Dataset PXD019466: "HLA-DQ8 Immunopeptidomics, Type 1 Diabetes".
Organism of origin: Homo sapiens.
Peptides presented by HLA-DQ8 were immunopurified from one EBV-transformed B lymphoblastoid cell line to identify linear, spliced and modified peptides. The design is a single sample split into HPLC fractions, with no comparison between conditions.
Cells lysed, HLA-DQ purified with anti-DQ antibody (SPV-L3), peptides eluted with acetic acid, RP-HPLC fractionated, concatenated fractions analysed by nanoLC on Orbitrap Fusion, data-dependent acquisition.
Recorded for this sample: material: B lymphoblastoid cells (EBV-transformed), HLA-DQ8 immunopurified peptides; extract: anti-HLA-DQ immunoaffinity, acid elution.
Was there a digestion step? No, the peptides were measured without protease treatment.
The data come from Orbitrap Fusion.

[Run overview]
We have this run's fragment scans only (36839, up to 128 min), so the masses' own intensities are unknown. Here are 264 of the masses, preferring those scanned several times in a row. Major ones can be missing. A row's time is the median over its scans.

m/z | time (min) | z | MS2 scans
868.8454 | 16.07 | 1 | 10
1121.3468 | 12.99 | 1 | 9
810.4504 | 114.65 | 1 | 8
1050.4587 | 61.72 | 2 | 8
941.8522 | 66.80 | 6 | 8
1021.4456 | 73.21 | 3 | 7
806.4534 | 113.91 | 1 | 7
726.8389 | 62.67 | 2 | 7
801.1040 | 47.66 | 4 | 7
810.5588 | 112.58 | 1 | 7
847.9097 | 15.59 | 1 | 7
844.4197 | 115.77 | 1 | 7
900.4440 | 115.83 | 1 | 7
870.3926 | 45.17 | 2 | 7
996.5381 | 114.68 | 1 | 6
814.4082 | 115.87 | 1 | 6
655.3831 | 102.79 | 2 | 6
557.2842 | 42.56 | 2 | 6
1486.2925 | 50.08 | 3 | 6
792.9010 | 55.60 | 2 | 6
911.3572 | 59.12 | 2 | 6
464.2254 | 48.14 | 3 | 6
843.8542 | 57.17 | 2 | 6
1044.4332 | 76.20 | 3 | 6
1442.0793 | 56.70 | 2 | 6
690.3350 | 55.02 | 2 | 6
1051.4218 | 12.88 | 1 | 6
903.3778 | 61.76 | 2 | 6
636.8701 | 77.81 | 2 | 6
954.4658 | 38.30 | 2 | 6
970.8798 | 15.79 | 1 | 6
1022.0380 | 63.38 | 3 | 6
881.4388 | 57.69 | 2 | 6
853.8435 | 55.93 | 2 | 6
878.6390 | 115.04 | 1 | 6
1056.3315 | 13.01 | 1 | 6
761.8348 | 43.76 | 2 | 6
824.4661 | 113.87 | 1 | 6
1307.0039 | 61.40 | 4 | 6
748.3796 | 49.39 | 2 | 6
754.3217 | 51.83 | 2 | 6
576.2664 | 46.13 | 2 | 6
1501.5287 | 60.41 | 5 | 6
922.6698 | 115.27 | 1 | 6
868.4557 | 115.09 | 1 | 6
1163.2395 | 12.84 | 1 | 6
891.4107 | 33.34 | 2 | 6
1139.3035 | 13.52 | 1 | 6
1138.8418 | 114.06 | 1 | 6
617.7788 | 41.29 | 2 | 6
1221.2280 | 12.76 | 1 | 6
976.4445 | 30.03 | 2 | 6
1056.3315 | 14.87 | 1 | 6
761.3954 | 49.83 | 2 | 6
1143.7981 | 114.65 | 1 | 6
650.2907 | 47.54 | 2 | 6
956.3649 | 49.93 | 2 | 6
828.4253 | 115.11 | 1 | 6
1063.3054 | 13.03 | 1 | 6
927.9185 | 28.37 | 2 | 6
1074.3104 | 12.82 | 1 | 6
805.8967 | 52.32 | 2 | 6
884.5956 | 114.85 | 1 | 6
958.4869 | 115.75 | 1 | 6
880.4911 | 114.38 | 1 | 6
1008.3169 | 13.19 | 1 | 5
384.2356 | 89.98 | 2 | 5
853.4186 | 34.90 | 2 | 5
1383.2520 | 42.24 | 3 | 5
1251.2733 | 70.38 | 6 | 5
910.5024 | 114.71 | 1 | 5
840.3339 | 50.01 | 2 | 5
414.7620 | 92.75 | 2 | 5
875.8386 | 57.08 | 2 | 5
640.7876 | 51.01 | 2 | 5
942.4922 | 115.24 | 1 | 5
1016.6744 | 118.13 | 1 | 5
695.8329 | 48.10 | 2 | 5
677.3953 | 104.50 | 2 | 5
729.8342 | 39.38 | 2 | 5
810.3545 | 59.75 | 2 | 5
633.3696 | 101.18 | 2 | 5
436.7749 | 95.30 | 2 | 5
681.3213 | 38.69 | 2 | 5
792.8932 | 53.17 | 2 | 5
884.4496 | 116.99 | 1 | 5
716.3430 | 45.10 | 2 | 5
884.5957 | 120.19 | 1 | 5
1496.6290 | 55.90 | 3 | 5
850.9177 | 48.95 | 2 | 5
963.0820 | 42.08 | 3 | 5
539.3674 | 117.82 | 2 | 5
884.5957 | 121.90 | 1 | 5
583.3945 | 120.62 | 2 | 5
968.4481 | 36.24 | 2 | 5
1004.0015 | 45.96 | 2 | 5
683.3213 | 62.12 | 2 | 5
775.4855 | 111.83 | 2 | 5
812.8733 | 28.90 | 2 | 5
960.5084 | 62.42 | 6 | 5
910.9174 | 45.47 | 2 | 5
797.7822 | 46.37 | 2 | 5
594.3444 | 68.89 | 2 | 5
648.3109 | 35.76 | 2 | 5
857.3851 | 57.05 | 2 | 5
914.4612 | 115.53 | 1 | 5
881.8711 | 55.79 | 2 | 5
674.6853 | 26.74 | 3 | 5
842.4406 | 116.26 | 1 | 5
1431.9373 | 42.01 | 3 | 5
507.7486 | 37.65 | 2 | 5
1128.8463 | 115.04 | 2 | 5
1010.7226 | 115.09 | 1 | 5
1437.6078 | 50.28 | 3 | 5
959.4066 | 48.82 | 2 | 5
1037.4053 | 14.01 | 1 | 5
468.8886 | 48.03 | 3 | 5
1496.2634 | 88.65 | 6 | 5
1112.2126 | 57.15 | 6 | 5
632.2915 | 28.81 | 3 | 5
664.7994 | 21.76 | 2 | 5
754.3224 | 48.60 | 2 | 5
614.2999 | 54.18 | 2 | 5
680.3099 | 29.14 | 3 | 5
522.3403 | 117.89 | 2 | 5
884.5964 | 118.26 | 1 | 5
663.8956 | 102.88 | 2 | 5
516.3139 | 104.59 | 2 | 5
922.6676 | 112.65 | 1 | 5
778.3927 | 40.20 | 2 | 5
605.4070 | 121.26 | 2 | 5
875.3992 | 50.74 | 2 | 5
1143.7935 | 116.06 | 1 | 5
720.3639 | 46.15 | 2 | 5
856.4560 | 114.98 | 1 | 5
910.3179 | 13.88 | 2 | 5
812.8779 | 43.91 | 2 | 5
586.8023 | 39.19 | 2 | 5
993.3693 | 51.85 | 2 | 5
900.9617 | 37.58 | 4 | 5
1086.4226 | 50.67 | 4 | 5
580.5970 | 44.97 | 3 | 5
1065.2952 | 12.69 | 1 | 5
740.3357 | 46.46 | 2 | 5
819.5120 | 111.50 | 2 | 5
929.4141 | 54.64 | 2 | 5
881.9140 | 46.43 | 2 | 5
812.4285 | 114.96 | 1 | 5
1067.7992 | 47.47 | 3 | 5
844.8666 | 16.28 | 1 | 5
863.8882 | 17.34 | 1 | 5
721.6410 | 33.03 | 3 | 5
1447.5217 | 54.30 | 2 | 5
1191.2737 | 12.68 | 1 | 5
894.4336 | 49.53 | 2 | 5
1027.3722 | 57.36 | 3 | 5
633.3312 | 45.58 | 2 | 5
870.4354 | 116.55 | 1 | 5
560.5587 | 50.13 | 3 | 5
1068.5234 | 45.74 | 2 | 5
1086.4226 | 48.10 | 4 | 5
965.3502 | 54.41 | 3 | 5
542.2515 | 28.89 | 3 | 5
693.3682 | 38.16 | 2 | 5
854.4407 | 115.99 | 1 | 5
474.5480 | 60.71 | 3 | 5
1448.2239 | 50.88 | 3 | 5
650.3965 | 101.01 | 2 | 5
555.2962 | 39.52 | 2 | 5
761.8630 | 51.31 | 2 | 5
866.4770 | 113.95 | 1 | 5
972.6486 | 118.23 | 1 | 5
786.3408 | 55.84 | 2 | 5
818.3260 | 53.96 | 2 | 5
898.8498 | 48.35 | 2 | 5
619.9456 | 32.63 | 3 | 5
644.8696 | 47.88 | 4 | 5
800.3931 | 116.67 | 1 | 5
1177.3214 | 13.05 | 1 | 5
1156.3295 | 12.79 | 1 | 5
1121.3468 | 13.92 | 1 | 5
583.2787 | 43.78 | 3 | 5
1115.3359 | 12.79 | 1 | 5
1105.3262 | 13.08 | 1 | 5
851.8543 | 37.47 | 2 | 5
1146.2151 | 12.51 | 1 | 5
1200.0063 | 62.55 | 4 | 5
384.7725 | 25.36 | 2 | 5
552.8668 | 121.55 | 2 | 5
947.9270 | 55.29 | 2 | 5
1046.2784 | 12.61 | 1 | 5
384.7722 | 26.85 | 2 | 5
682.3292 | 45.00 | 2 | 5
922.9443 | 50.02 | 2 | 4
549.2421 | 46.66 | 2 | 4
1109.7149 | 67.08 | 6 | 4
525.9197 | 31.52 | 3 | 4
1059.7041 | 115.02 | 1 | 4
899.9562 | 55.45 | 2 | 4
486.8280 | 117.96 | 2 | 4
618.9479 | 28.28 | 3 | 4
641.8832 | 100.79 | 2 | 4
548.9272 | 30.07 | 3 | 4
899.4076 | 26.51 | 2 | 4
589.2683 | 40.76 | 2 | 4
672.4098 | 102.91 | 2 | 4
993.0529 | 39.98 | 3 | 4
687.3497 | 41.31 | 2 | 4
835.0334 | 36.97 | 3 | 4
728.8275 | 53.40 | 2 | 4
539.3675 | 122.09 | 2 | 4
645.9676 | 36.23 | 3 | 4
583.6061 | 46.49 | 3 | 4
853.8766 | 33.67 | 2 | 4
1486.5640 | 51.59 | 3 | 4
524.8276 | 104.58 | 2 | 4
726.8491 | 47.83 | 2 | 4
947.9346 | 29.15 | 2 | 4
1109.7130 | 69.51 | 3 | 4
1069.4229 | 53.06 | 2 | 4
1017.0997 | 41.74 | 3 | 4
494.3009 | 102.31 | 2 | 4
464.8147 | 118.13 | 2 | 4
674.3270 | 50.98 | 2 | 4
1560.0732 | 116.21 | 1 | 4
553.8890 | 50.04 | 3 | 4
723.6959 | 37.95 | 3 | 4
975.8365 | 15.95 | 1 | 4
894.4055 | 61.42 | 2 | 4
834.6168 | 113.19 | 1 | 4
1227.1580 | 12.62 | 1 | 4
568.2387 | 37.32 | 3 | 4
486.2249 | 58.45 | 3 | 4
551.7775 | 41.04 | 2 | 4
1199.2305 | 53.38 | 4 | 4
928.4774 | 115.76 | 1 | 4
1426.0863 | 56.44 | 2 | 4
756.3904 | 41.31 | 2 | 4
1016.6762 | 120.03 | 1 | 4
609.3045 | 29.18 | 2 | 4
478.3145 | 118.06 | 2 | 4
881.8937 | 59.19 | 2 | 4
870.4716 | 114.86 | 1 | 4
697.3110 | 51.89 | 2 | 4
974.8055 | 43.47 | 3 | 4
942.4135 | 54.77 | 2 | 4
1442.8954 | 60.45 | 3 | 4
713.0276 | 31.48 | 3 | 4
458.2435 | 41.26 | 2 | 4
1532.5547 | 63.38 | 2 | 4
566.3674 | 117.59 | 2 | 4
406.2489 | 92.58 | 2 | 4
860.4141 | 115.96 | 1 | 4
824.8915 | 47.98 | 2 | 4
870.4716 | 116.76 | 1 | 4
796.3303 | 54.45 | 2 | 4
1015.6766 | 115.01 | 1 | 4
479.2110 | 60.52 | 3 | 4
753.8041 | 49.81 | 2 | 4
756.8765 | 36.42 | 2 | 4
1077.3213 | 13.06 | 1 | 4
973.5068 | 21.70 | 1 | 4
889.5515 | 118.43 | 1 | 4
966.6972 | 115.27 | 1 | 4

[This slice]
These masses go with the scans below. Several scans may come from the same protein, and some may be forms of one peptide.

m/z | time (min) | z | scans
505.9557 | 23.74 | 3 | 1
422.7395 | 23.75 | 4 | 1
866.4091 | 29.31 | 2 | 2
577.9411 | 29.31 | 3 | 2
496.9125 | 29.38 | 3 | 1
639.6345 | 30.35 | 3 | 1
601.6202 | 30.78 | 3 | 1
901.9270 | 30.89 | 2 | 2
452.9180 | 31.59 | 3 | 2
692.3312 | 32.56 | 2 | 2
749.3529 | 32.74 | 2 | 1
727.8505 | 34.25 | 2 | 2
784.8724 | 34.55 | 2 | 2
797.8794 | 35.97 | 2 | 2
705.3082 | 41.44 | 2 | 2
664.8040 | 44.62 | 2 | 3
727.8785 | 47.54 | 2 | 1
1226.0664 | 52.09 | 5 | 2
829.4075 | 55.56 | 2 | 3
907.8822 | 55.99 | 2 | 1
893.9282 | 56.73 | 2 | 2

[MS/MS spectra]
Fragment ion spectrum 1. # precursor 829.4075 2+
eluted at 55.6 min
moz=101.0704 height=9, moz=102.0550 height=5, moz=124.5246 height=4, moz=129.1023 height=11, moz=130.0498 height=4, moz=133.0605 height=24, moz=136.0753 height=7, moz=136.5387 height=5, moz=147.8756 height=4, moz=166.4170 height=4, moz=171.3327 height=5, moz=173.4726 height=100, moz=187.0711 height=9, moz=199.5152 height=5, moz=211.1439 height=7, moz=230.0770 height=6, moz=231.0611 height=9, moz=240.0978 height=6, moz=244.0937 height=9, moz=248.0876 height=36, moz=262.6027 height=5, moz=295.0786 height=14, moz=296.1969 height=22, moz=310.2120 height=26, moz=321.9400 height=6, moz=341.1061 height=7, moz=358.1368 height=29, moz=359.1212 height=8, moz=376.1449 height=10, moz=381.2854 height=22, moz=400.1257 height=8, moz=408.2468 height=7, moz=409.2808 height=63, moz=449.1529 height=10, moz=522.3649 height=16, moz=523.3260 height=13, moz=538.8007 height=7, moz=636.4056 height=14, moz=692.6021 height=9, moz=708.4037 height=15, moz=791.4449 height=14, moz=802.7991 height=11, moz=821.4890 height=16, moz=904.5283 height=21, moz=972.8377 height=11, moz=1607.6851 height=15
Ranking:
1. LPVVINGGATSSGEQDN | 99%
Peak labels: 101.0704 (imm Q), 102.0550 (imm E), 133.0605 (y1), 187.0711 (internal-GE), 211.1439 (b2), 230.0770 (y2-H2O), 231.0611 (y2-NH3), 244.0937 (internal-QD), 248.0876 (y2), 296.1969 (internal-PVV), 310.2120 (b3), 358.1368 (y3-H2O), 359.1212 (y3-NH3), 376.1449 (y3), 381.2854 (a4), 409.2808 (b4), 522.3649 (b5), 523.3260 (internal-PVVIN), 636.4056 (b6), 821.4890 (b9), 904.5283 (b10-H2O)

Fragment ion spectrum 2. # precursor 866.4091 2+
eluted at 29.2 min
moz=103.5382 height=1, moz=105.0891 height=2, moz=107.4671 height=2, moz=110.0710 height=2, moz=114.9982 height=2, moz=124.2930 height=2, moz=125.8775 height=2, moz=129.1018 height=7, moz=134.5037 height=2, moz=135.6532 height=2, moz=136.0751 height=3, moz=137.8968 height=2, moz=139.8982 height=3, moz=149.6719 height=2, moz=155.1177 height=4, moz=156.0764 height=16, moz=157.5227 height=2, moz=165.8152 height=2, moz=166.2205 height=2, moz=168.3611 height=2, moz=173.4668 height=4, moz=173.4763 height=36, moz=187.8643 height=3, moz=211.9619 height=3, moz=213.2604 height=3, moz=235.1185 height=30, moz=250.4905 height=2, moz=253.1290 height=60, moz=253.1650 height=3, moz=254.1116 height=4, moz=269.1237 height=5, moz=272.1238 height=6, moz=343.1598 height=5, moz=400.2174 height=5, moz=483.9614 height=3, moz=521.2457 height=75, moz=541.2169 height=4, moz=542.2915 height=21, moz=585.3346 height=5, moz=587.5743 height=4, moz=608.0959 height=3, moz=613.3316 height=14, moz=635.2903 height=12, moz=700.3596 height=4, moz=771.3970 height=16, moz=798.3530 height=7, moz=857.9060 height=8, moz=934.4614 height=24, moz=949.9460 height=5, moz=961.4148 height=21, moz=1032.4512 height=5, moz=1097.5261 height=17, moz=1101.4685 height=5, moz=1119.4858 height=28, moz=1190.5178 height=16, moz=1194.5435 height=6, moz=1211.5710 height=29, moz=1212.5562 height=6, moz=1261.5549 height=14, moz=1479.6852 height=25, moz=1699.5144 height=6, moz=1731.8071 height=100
Ranking:
1. KAAEAAASAYYNPGNPH | 99%
Peak labels: 110.0710 (imm H), 136.0751 (imm Y), 156.0764 (y1), 235.1185 (y2-H2O), 253.1290 (y2), 253.1650 (b3-H2O), 254.1116 (internal-AAE-H2O), 269.1237 (internal-NPG), 272.1238 (internal-AAE), 343.1598 (internal-AAEA), 400.2174 (b4), 521.2457 (y5), 542.2915 (b6), 585.3346 (a7), 613.3316 (b7), 635.2903 (y6), 700.3596 (b8), 771.3970 (b9), 798.3530 (y7), 934.4614 (b10), 961.4148 (y8), 1032.4512 (y9), 1097.5261 (b11), 1101.4685 (y10-H2O), 1119.4858 (y10), 1190.5178 (y11), 1194.5435 (b12-NH3), 1211.5710 (b12), 1261.5549 (y12), 1479.6852 (b15), 1731.8071 (p)

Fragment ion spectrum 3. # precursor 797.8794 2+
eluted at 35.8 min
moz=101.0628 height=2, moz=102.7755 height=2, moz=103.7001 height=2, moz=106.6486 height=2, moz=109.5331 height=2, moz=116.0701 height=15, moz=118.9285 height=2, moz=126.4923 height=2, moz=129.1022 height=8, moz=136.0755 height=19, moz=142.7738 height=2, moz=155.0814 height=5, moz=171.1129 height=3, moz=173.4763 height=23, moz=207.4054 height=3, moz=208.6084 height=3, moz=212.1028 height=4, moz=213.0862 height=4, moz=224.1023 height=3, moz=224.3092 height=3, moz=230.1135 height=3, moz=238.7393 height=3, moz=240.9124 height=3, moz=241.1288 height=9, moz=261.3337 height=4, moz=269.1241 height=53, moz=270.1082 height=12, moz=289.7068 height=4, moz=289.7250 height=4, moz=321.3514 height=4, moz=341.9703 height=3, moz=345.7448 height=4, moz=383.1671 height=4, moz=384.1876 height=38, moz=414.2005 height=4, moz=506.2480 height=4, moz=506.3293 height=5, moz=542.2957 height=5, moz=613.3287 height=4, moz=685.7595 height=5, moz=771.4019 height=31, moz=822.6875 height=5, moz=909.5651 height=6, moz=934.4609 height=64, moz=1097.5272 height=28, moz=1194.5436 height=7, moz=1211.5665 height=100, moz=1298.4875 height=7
Compared with scan 2, this peptide measures about 137.06 Da lighter. Recurring here: scan 2's b6, b7, b9, b10, b11 and b12. Shifted by that mass: scan 2's y2 to 116.0701 (y1 here), y5 to 384.1876 (y4 here).
Ranking:
1. KAAEAAASAYYNPGNP | 99%
Peak labels: 116.0701 (y1), 136.0755 (imm Y), 155.0814 (internal-PG), 212.1028 (y2-H2O), 213.0862 (y2-NH3), 230.1135 (y2), 269.1241 (y3-H2O), 270.1082 (y3-NH3), 383.1671 (internal-NPGN), 384.1876 (y4), 542.2957 (b6), 613.3287 (b7), 771.4019 (b9), 934.4609 (b10), 1097.5272 (b11), 1194.5436 (b12-NH3), 1211.5665 (b12)

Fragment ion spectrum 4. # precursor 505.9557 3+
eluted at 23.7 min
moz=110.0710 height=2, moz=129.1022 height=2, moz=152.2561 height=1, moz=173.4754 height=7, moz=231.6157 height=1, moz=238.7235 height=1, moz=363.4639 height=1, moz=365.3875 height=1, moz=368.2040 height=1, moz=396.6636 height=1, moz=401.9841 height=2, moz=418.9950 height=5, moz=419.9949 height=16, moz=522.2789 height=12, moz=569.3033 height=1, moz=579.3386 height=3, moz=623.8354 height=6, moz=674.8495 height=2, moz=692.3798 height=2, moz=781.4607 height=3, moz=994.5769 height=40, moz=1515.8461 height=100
Ranking:
1. LRHDGRLVARPEP | 90%
Peak labels: 110.0710 (imm H), 368.2040 (b6++), 522.2789 (b4), 569.3033 (y5), 579.3386 (b10-NH3++), 623.8354 (y11++), 692.3798 (b12-NH3++), 781.4607 (y7), 994.5769 (y9), 1515.8461 (p)

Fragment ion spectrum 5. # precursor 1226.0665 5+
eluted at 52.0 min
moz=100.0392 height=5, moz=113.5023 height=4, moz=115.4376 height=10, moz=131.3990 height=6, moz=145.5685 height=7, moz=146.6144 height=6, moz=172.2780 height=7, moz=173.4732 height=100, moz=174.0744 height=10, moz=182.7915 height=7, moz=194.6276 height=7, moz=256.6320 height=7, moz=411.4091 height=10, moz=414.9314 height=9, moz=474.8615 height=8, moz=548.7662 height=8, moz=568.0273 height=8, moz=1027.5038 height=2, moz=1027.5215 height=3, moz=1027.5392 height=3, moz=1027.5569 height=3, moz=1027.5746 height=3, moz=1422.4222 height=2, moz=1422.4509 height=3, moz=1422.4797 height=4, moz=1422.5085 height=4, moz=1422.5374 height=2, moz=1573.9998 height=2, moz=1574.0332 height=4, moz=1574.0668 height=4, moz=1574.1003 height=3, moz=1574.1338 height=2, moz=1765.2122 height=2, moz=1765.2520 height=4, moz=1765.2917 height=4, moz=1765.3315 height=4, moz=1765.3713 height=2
Ranking: unassigned

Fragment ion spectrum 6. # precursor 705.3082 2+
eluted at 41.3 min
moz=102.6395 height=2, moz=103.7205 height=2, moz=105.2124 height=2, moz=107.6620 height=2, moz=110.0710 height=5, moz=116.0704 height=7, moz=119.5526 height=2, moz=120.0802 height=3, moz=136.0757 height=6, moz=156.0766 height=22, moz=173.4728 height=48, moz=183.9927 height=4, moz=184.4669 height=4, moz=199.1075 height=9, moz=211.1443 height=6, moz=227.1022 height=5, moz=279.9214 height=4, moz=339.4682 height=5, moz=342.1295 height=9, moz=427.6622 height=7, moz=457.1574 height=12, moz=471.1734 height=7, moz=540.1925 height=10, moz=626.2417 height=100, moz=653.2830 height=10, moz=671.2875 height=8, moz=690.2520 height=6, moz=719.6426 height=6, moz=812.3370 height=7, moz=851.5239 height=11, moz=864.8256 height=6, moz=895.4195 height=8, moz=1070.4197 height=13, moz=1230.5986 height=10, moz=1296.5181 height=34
Ranking:
1. LPEDDTIPDEEH | 99%
Peak labels: 110.0710 (imm H), 156.0766 (y1), 199.1075 (internal-PE-CO), 211.1443 (b2), 227.1022 (internal-PE), 342.1295 (internal-PED), 457.1574 (internal-PEDD), 471.1734 (internal-PDEE), 626.2417 (y5), 653.2830 (b6-H2O), 671.2875 (b6), 1070.4197 (y9), 1296.5181 (y11)

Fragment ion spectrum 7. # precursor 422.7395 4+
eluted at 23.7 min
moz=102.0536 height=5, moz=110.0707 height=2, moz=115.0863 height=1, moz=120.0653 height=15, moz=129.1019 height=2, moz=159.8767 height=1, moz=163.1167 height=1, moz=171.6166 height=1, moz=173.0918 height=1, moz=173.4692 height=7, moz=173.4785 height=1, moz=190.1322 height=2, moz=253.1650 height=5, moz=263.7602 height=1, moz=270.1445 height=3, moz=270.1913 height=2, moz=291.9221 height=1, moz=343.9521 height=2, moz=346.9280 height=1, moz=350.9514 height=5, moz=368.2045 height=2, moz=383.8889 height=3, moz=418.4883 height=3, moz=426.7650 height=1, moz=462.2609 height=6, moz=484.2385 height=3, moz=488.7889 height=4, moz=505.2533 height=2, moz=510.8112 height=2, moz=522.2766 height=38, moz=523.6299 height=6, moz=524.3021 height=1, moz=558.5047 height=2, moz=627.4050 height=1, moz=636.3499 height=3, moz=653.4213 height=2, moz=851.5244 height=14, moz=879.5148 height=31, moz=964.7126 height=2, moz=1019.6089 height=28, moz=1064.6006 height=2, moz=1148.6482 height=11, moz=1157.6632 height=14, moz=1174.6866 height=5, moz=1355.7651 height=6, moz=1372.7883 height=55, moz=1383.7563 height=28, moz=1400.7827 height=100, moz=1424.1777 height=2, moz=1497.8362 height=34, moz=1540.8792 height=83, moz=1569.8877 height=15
Ranking:
1. LRHDGRLVARPEPAT | 95%
Peak labels: 102.0536 (y1-H2O), 110.0707 (imm H), 120.0653 (y1), 173.0918 (y2-H2O), 253.1650 (b2-NH3), 270.1445 (y3-H2O), 270.1913 (b2), 368.2045 (b6++), 505.2533 (b4-NH3), 522.2766 (b4), 523.6299 (b14+++), 1148.6482 (y11-H2O), 1157.6632 (b10-NH3), 1174.6866 (b10), 1372.7883 (a12), 1383.7563 (b12-NH3), 1400.7827 (b12), 1497.8362 (b13)

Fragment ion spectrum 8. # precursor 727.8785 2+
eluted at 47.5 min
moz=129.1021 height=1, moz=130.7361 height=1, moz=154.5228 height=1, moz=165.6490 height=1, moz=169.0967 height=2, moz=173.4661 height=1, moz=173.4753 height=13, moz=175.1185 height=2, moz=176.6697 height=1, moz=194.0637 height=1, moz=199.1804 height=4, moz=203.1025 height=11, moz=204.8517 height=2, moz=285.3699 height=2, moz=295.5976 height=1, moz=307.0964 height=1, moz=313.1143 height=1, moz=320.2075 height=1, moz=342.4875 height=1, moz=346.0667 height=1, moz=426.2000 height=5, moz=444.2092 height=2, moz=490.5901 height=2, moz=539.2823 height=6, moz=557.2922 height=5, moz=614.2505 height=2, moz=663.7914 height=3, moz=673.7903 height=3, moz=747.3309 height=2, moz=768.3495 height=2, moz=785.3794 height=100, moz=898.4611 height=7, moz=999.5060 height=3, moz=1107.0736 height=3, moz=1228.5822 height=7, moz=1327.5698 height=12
Ranking:
1. ILDNTIPGTPEER | 90%
Peak labels: 175.1185 (y1), 199.1804 (a2), 444.2092 (internal-LDNT), 539.2823 (b5-H2O), 557.2922 (b5), 768.3495 (y7-NH3), 785.3794 (y7), 898.4611 (y8), 999.5060 (y9), 1228.5822 (y11)

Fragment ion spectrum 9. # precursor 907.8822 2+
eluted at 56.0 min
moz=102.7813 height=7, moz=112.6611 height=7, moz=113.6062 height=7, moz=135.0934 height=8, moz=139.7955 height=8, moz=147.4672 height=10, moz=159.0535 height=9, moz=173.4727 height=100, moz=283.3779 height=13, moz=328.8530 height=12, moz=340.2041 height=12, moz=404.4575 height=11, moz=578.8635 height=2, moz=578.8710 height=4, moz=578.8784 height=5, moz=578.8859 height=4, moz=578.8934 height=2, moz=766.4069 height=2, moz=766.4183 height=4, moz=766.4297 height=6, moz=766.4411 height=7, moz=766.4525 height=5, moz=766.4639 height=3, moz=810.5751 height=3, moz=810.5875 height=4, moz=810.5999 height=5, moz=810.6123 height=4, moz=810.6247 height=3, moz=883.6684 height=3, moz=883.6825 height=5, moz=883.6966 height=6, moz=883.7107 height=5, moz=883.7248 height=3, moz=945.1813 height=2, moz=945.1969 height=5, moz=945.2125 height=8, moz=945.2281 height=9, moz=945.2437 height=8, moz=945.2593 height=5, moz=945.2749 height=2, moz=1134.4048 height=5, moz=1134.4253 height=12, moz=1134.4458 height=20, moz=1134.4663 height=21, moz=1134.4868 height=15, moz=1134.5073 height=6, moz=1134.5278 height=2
Ranking: no reliable match

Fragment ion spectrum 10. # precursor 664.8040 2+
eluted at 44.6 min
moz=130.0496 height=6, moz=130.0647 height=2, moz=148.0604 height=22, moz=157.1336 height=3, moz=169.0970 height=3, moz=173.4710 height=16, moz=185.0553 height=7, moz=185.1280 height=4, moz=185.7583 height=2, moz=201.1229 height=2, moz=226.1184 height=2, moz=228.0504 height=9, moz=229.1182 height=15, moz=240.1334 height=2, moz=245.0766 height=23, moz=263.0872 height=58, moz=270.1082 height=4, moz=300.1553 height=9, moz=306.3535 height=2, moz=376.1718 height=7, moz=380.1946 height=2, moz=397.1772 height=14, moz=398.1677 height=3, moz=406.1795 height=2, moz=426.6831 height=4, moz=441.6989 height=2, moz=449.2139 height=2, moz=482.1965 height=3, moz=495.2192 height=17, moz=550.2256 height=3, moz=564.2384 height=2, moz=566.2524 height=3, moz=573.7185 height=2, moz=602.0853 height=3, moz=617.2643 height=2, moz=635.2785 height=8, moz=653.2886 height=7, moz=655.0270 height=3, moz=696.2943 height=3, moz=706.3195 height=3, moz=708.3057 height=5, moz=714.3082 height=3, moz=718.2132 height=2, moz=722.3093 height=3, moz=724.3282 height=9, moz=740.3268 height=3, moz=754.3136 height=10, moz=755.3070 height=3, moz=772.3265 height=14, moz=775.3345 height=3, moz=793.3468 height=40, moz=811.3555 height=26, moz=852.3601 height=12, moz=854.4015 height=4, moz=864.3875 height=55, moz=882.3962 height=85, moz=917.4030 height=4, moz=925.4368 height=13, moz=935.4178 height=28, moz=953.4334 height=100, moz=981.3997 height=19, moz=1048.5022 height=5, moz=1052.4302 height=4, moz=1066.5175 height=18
Ranking:
1. APAGPGDSASAALDE | 98%
Peak labels: 130.0496 (y1-H2O), 148.0604 (y1), 157.1336 (internal-AL-CO), 169.0970 (b2), 185.1280 (internal-AL), 201.1229 (internal-LD-CO), 226.1184 (internal-PAG), 229.1182 (internal-LD), 240.1334 (b3), 245.0766 (y2-H2O), 263.0872 (y2), 270.1082 (internal-PGD), 300.1553 (internal-ALD), 376.1718 (y3), 380.1946 (internal-PAGPG), 495.2192 (internal-PAGPGD), 566.2524 (b7), 635.2785 (b8-H2O), 653.2886 (b8), 706.3195 (b9-H2O), 724.3282 (b9), 793.3468 (b10-H2O), 811.3555 (b10), 854.4015 (a11), 864.3875 (b11-H2O), 882.3962 (b11), 925.4368 (a12), 935.4178 (b12-H2O), 953.4334 (b12), 1048.5022 (b13-H2O), 1066.5175 (b13)

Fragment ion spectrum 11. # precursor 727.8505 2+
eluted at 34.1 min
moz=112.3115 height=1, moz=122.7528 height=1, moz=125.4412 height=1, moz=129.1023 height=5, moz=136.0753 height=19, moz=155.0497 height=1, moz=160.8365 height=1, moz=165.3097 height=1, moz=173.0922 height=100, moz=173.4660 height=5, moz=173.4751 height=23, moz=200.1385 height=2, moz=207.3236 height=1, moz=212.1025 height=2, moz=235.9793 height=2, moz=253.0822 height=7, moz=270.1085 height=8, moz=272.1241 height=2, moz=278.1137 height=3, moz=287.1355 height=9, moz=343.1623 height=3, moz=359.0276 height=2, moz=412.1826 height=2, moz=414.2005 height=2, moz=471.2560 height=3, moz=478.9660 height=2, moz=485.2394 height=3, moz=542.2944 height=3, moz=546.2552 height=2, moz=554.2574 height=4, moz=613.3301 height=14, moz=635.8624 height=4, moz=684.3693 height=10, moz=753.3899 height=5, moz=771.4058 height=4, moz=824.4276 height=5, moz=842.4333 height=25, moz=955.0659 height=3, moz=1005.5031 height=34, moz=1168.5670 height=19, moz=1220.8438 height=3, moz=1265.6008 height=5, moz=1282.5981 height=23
Ranking:
1. AKAAEAAASAYYNPG | 99%
Peak labels: 136.0753 (imm Y), 173.0922 (y2), 200.1385 (b2), 212.1025 (internal-NP), 270.1085 (y3-NH3), 272.1241 (internal-AAE), 278.1137 (internal-YN), 287.1355 (y3), 343.1623 (internal-AAEA), 471.2560 (b5), 542.2944 (b6), 613.3301 (b7), 684.3693 (b8), 753.3899 (b9-H2O), 771.4058 (b9), 824.4276 (b10-H2O), 842.4333 (b10), 1005.5031 (b11), 1168.5670 (b12), 1282.5981 (b13)

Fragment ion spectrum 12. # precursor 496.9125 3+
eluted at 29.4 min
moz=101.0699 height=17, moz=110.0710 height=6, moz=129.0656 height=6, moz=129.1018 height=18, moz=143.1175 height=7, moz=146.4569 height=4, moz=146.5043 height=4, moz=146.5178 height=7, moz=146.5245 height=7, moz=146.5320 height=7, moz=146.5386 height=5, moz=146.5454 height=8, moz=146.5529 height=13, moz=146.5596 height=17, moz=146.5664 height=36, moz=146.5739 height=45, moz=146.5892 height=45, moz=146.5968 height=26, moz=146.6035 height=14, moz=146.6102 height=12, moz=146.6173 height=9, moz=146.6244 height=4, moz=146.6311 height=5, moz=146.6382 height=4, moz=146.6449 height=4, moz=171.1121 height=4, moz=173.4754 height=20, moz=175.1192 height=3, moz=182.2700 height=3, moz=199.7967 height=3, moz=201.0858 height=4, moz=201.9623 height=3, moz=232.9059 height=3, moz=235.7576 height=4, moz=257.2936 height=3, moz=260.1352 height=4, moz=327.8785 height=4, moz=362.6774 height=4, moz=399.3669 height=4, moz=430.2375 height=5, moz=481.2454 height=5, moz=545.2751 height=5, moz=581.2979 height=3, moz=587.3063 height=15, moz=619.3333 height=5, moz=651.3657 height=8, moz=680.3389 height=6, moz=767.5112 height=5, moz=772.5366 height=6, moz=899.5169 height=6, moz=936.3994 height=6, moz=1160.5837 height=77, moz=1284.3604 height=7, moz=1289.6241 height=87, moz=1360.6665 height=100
Ranking:
1. GAAEAQMRQEIER | 70%
Peak labels: 101.0699 (a2), 129.0656 (b2), 175.1192 (y1), 201.0858 (internal-AE), 481.2454 (y7++), 545.2751 (y8++), 1160.5837 (y9), 1289.6241 (y10), 1360.6665 (y11)

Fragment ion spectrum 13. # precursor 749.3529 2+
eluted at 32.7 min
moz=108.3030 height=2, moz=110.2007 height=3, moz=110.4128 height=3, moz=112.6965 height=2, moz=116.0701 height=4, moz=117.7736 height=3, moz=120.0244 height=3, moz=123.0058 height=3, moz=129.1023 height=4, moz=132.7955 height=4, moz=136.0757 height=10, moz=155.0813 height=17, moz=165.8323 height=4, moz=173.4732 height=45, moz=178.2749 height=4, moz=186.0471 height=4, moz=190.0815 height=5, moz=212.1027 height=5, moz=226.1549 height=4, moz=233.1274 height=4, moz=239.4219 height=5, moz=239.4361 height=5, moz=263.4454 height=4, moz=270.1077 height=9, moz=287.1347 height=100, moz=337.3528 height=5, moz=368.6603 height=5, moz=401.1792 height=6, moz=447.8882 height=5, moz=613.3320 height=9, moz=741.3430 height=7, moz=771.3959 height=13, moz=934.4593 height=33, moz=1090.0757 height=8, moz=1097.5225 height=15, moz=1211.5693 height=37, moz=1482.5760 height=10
Compared with scan 3, the neutral mass is about 97.05 Da lighter. Recurring here: scan 3's b7, b9, b10, b11 and b12. Moved by the same mass: that scan's y4 to 287.1347 (y3 here).
Ranking:
1. KAAEAAASAYYNPGN | 90%
Peak labels: 136.0757 (imm Y), 155.0813 (internal-PG), 190.0815 (y2), 212.1027 (internal-NP), 270.1077 (y3-NH3), 287.1347 (y3), 401.1792 (y4), 613.3320 (b7), 771.3959 (b9), 934.4593 (b10), 1097.5225 (b11), 1211.5693 (b12)

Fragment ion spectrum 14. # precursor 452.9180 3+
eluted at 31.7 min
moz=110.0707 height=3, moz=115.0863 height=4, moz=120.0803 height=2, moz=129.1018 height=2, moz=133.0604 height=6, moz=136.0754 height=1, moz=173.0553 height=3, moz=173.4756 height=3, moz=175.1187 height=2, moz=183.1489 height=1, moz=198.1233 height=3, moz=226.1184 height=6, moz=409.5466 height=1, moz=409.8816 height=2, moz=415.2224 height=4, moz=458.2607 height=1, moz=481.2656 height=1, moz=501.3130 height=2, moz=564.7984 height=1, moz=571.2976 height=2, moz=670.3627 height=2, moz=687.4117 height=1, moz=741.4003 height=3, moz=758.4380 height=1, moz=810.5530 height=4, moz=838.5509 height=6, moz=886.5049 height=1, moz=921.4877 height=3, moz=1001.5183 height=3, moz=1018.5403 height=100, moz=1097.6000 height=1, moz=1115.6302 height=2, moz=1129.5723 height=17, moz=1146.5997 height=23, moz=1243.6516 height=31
Ranking:
1. LPQPYAVARREG | 99%
Peak labels: 136.0754 (imm Y), 183.1489 (a2), 198.1233 (internal-PQ-CO), 226.1184 (internal-PQ), 415.2224 (y11+++), 564.7984 (y10-H2O++), 571.2976 (y5-NH3), 741.4003 (y7-NH3), 921.4877 (y8), 1001.5183 (y9-NH3), 1018.5403 (y9), 1129.5723 (y10-NH3), 1146.5997 (y10), 1243.6516 (y11)

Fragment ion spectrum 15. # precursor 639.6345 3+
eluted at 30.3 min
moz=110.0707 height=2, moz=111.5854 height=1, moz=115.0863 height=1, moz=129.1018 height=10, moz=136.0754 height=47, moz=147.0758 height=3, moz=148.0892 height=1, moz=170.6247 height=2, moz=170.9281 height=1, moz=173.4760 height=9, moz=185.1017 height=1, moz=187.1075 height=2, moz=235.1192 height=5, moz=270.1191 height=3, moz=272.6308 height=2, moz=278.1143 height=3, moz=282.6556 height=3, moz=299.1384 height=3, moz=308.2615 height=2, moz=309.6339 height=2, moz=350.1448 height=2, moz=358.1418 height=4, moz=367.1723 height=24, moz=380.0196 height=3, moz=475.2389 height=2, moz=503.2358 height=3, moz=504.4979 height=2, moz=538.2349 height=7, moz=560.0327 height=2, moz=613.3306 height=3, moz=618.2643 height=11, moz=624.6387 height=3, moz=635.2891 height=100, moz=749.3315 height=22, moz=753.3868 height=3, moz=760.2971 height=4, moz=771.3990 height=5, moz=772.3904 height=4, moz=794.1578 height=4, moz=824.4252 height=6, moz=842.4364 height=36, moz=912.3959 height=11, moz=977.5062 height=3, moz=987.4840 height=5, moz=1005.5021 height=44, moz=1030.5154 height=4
Compared with scan 11, this peptide measures about 462.20 Da heavier. The peaks in common include scan 11's b7, b9, b10 and b11. Shifted by that mass: that scan's y2 to 635.2891 (y6 here), y3 to 749.3315 (y7 here).
Ranking:
1. AKAAEAAASAYYNPGNPHN | 99%
Peak labels: 110.0707 (imm H), 136.0754 (imm Y), 235.1192 (internal-PH), 270.1191 (y2), 278.1143 (internal-YN), 309.6339 (y6-NH3++), 350.1448 (y3-NH3), 367.1723 (y3), 503.2358 (internal-PGNPH), 538.2349 (y5), 613.3306 (b7), 618.2643 (y6-NH3), 635.2891 (y6), 749.3315 (y7), 753.3868 (b9-H2O), 771.3990 (b9), 824.4252 (b10-H2O), 842.4364 (b10), 912.3959 (y8), 977.5062 (a11), 987.4840 (b11-H2O), 1005.5021 (b11)

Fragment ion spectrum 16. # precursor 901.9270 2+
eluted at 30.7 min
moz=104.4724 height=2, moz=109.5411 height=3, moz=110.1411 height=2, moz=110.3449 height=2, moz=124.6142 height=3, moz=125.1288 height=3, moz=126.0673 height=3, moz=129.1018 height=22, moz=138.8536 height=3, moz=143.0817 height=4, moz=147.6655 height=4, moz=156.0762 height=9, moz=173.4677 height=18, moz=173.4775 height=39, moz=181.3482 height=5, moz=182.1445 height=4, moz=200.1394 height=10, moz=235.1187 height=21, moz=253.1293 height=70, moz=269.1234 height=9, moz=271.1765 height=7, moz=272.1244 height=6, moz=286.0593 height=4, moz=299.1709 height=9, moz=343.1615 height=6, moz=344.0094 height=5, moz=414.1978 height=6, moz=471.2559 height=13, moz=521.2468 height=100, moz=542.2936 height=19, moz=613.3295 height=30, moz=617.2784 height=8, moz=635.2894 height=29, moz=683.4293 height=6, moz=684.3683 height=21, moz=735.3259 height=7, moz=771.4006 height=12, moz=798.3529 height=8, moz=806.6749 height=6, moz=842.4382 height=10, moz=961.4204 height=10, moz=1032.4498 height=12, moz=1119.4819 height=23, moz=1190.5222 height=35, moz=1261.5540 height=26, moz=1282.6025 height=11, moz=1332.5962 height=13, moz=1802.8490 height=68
Compared with scan 2, the neutral mass is about 71.04 Da heavier. The peaks in common include scan 2's y5, y6, y7, y8, y9, y10, y11 and y12. Shifted by that mass: that scan's b4 to 471.2559 (b5 here), b6 to 613.3295 (b7 here), b7 to 684.3683 (b8 here), b8 to 771.4006 (b9 here), b9 to 842.4382 (b10 here).
Ranking:
1. AKAAEAAASAYYNPGNPH | 99%
Peak labels: 143.0817 (internal-AA), 156.0762 (y1), 200.1394 (b2), 235.1187 (y2-H2O), 253.1293 (y2), 269.1234 (internal-NPG), 271.1765 (b3), 272.1244 (internal-AAE), 343.1615 (internal-AAEA), 471.2559 (b5), 521.2468 (y5), 542.2936 (b6), 613.3295 (b7), 635.2894 (y6), 684.3683 (b8), 771.4006 (b9), 798.3529 (y7), 842.4382 (b10), 961.4204 (y8), 1032.4498 (y9), 1119.4819 (y10), 1190.5222 (y11), 1261.5540 (y12), 1282.6025 (b13), 1332.5962 (y13), 1802.8490 (p)

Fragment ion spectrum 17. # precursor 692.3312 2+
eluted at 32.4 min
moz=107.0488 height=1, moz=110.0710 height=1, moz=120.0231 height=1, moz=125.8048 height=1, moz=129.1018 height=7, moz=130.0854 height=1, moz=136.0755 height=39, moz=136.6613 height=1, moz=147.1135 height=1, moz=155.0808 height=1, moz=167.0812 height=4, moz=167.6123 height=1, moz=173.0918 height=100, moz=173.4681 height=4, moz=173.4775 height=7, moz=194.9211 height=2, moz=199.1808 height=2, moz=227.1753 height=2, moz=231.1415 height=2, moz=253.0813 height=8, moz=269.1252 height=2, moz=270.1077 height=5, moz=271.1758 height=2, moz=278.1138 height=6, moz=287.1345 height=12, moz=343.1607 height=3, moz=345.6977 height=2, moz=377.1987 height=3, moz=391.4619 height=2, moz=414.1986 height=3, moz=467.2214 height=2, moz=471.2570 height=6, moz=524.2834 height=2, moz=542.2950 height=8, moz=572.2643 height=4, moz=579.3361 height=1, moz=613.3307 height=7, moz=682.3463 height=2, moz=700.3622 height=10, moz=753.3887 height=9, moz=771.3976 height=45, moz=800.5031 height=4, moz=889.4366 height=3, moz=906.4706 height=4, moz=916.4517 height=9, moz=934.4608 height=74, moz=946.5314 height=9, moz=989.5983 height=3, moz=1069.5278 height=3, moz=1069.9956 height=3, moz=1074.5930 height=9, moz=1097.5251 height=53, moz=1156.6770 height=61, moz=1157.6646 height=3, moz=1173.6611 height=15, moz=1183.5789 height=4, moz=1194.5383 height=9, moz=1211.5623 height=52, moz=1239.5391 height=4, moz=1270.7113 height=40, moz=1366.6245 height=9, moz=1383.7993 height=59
Against scan 11, this peptide measures about 71.04 Da lighter. Recurring here: that scan's y2 and y3. Shifted by that mass: that scan's b6 to 471.2570 (b5 here), b7 to 542.2950 (b6 here), b8 to 613.3307 (b7 here), b9 to 700.3622 (b8 here), b10 to 771.3976 (b9 here).
Ranking:
1. KAAEAAASAYYNPG | 99%
Peak labels: 136.0755 (imm Y), 155.0808 (y2-H2O), 173.0918 (y2), 269.1252 (y3-H2O), 270.1077 (y3-NH3), 271.1758 (b3), 278.1138 (internal-YN), 287.1345 (y3), 343.1607 (internal-AAEA), 377.1987 (b9-H2O++), 471.2570 (b5), 524.2834 (b6-H2O), 542.2950 (b6), 613.3307 (b7), 682.3463 (b8-H2O), 700.3622 (b8), 753.3887 (b9-H2O), 771.3976 (b9), 906.4706 (a10), 916.4517 (b10-H2O), 934.4608 (b10), 1069.5278 (a11), 1097.5251 (b11), 1183.5789 (a12), 1194.5383 (b12-NH3), 1211.5623 (b12)

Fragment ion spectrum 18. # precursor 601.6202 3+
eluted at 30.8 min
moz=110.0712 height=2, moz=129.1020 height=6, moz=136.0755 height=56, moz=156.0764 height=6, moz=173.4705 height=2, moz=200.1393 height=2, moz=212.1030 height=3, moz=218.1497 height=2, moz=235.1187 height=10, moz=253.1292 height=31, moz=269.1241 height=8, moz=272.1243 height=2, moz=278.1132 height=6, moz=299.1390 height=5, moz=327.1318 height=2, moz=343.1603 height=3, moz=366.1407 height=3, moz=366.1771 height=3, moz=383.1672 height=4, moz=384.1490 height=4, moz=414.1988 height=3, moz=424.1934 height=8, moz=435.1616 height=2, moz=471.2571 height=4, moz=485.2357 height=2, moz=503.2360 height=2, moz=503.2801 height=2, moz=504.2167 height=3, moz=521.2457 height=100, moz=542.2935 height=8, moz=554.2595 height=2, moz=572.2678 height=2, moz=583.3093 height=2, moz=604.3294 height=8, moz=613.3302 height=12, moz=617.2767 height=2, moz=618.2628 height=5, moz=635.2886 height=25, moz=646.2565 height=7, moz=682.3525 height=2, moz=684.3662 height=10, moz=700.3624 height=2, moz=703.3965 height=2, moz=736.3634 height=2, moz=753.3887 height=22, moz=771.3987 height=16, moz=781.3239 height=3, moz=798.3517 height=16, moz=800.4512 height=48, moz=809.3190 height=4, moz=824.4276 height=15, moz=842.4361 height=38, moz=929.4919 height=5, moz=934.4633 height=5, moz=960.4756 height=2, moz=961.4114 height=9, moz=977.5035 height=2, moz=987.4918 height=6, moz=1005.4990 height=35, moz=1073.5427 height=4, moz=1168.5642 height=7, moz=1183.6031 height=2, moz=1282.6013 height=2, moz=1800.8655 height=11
The same neutral mass as scan 16, at another charge and at about the same time. Shared peaks include scan 16's b10, b13, y1, y2, y5, y6, y7 and y8.
Ranking:
1. AKAAEAAASAYYNPGNPH | 98%
Peak labels: 110.0712 (imm H), 136.0755 (imm Y), 156.0764 (y1), 200.1393 (b2), 212.1030 (internal-NP), 235.1187 (y2-H2O), 253.1292 (y2), 269.1241 (internal-NPG), 272.1243 (internal-AAE), 278.1132 (internal-YN), 299.1390 (internal-YY-CO), 327.1318 (internal-YY), 343.1603 (internal-AAEA), 366.1771 (internal-PGNP), 383.1672 (internal-NPGN), 424.1934 (y4), 471.2571 (b5), 504.2167 (y5-NH3), 521.2457 (y5), 542.2935 (b6), 613.3302 (b7), 618.2628 (y6-NH3), 635.2886 (y6), 684.3662 (b8), 753.3887 (b9-H2O), 771.3987 (b9), 781.3239 (y7-NH3), 798.3517 (y7), 824.4276 (b10-H2O), 842.4361 (b10), 961.4114 (y8), 977.5035 (a11), 987.4918 (b11-H2O), 1005.4990 (b11), 1168.5642 (b12), 1282.6013 (b13)

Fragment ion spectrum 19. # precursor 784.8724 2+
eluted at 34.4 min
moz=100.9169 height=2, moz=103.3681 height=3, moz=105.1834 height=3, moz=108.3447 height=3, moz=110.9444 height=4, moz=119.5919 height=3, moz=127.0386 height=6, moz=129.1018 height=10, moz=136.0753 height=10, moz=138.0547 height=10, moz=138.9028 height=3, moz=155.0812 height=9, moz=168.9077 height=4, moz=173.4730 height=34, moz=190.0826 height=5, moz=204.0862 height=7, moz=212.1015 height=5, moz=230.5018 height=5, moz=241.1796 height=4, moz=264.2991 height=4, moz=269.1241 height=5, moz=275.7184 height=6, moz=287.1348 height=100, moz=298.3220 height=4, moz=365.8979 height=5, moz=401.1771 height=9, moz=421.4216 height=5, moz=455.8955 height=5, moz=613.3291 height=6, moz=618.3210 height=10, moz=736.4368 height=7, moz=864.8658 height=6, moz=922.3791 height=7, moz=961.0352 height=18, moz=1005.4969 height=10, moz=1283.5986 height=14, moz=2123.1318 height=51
Relative to scan 13, the neutral mass is about 71.04 Da heavier. Shared peaks include scan 13's y2, y3 and y4. Shifted by that mass: scan 13's b10 to 1005.4969 (b11 here).
Ranking:
1. AKAAEAAASAYYNPGN | 90%
Peak labels: 136.0753 (imm Y), 190.0826 (y2), 269.1241 (y3-H2O), 287.1348 (y3), 401.1771 (y4), 613.3291 (b7), 1005.4969 (b11)

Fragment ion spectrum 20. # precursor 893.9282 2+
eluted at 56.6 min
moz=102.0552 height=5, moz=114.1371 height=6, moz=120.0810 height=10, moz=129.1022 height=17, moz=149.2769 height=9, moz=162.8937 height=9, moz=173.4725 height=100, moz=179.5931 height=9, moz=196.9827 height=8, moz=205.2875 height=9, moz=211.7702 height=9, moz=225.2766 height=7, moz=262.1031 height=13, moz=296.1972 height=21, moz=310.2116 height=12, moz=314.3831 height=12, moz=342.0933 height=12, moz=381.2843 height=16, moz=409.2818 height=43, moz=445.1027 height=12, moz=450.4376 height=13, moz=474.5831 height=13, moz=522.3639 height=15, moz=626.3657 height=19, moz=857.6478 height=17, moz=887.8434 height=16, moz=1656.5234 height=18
Compared with scan 1, the neutral mass is about 129.04 Da heavier. The peaks in common include scan 1's b3, b4 and b5. Moved by the same mass: scan 1's y1 to 262.1031 (y2 here).
Ranking:
1. LPVVINGGATSSGEQDNE | 60%
Peak labels: 102.0552 (imm E), 262.1031 (y2), 310.2116 (b3), 381.2843 (a4), 409.2818 (b4), 522.3639 (b5)

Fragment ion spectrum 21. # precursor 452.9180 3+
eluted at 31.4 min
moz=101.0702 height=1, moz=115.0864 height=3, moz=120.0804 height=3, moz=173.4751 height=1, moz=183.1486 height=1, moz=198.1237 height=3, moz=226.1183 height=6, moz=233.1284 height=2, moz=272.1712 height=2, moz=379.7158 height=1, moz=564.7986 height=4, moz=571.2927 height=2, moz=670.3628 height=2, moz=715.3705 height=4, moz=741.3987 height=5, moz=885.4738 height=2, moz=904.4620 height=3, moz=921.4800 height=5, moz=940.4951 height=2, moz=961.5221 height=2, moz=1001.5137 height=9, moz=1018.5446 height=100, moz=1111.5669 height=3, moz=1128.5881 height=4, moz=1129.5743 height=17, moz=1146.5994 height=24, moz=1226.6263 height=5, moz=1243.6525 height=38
The same precursor as scan 14 and at about the same time. The peaks in common include that scan's y8, y9, y10 and y11.
Ranking:
1. LPQPYAVARREG | 99%
Peak labels: 101.0702 (imm Q), 183.1486 (a2), 198.1237 (internal-PQ-CO), 226.1183 (internal-PQ), 379.7158 (y7++), 564.7986 (y10-H2O++), 571.2927 (y5-NH3), 670.3628 (b6), 741.3987 (y7-NH3), 904.4620 (y8-NH3), 921.4800 (y8), 1001.5137 (y9-NH3), 1018.5446 (y9), 1128.5881 (y10-H2O), 1129.5743 (y10-NH3), 1146.5994 (y10), 1226.6263 (y11-NH3), 1243.6525 (y11)

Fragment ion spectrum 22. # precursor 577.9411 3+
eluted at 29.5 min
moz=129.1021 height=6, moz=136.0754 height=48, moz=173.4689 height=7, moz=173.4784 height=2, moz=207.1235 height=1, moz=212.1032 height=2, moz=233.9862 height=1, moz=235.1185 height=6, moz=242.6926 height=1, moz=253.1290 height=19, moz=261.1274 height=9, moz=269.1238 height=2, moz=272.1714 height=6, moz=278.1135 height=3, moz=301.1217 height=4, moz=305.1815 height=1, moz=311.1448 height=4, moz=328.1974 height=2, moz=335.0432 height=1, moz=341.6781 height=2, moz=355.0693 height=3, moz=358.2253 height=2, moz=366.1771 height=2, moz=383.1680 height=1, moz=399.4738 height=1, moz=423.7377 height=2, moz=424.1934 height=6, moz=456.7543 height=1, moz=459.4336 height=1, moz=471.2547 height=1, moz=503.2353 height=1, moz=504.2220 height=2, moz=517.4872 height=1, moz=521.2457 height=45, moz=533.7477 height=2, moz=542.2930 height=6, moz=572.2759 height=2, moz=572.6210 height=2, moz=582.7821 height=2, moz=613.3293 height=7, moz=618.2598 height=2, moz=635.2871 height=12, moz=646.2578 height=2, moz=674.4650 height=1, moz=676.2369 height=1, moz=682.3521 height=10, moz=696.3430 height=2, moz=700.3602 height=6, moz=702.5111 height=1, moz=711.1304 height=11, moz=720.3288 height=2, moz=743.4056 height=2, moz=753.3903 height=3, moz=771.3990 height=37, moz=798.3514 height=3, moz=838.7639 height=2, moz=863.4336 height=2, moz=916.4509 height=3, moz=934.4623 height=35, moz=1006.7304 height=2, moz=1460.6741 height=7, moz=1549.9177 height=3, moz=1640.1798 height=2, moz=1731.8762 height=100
Same neutral mass as scan 2, at another charge and at about the same time. Recurring here: scan 2's b7, b8, b9, b10, y2, y5, y6 and y7.
Ranking:
1. KAAEAAASAYYNPGNPH | 99%
Peak labels: 136.0754 (imm Y), 212.1032 (internal-NP), 235.1185 (y2-H2O), 253.1290 (y2), 261.1274 (y5++), 269.1238 (internal-NPG), 278.1135 (internal-YN), 341.6781 (b8-H2O++), 366.1771 (internal-PGNP), 383.1680 (internal-NPGN), 424.1934 (y4), 471.2547 (b5), 504.2220 (y5-NH3), 521.2457 (y5), 542.2930 (b6), 613.3293 (b7), 618.2598 (y6-NH3), 635.2871 (y6), 682.3521 (b8-H2O), 700.3602 (b8), 743.4056 (a9), 753.3903 (b9-H2O), 771.3990 (b9), 798.3514 (y7), 916.4509 (b10-H2O), 934.4623 (b10)

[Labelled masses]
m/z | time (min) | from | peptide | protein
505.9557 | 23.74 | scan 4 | LRHDGRLVARPEP | FSCN1
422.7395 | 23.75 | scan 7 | LRHDGRLVARPEPAT | FSCN1
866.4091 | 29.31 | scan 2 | KAAEAAASAYYNPGNPH | WBP2
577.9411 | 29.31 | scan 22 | KAAEAAASAYYNPGNPH | WBP2
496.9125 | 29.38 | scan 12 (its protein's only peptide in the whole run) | GAAEAQMRQEIER (uncertain) | TNIP2, if the peptide is right (rests on one peptide)
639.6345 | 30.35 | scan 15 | AKAAEAAASAYYNPGNPHN | WBP2
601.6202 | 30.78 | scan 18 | AKAAEAAASAYYNPGNPH | WBP2
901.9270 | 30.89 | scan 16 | AKAAEAAASAYYNPGNPH | WBP2
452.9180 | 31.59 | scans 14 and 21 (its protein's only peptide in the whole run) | LPQPYAVARREG | TPRA1 (rests on one peptide)
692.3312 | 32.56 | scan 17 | KAAEAAASAYYNPG | WBP2
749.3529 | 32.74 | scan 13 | KAAEAAASAYYNPGN | WBP2
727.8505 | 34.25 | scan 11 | AKAAEAAASAYYNPG | WBP2
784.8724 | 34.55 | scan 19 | AKAAEAAASAYYNPGN | WBP2
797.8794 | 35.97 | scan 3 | KAAEAAASAYYNPGNP | WBP2
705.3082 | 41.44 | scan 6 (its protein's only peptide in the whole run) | LPEDDTIPDEEH | CSE1L (rests on one peptide)
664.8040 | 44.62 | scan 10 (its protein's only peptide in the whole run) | APAGPGDSASAALDE | NIPAL2 (rests on one peptide)
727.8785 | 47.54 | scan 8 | ILDNTIPGTPEER | SLC23A2
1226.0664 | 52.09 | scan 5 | unlabelled | -
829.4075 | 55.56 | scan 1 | LPVVINGGATSSGEQDN | SLC23A2
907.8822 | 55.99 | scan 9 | unlabelled | -
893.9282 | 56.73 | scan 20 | LPVVINGGATSSGEQDNE (uncertain) | SLC23A2, if the peptide is right

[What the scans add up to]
- Scans 1 and 8: 2 peptides of Solute carrier family 23 member 2 (SLC23A2, Q9UGH3). These scans cover residues 35-51 and 567-579 of its 650 residues. Scan 20 may belong here too.
- Scans 2, 3, 11, 13, 15, 16, 17, 18, 19 and 22: 8 peptides of WW domain-binding protein 2 (WBP2, Q969T9). These scans cover residues 221-239 of its 261 residues.
- Scans 4 and 7: 2 peptides of Fascin (FSCN1, Q16658). These scans cover residues 196-210 of its 493 residues.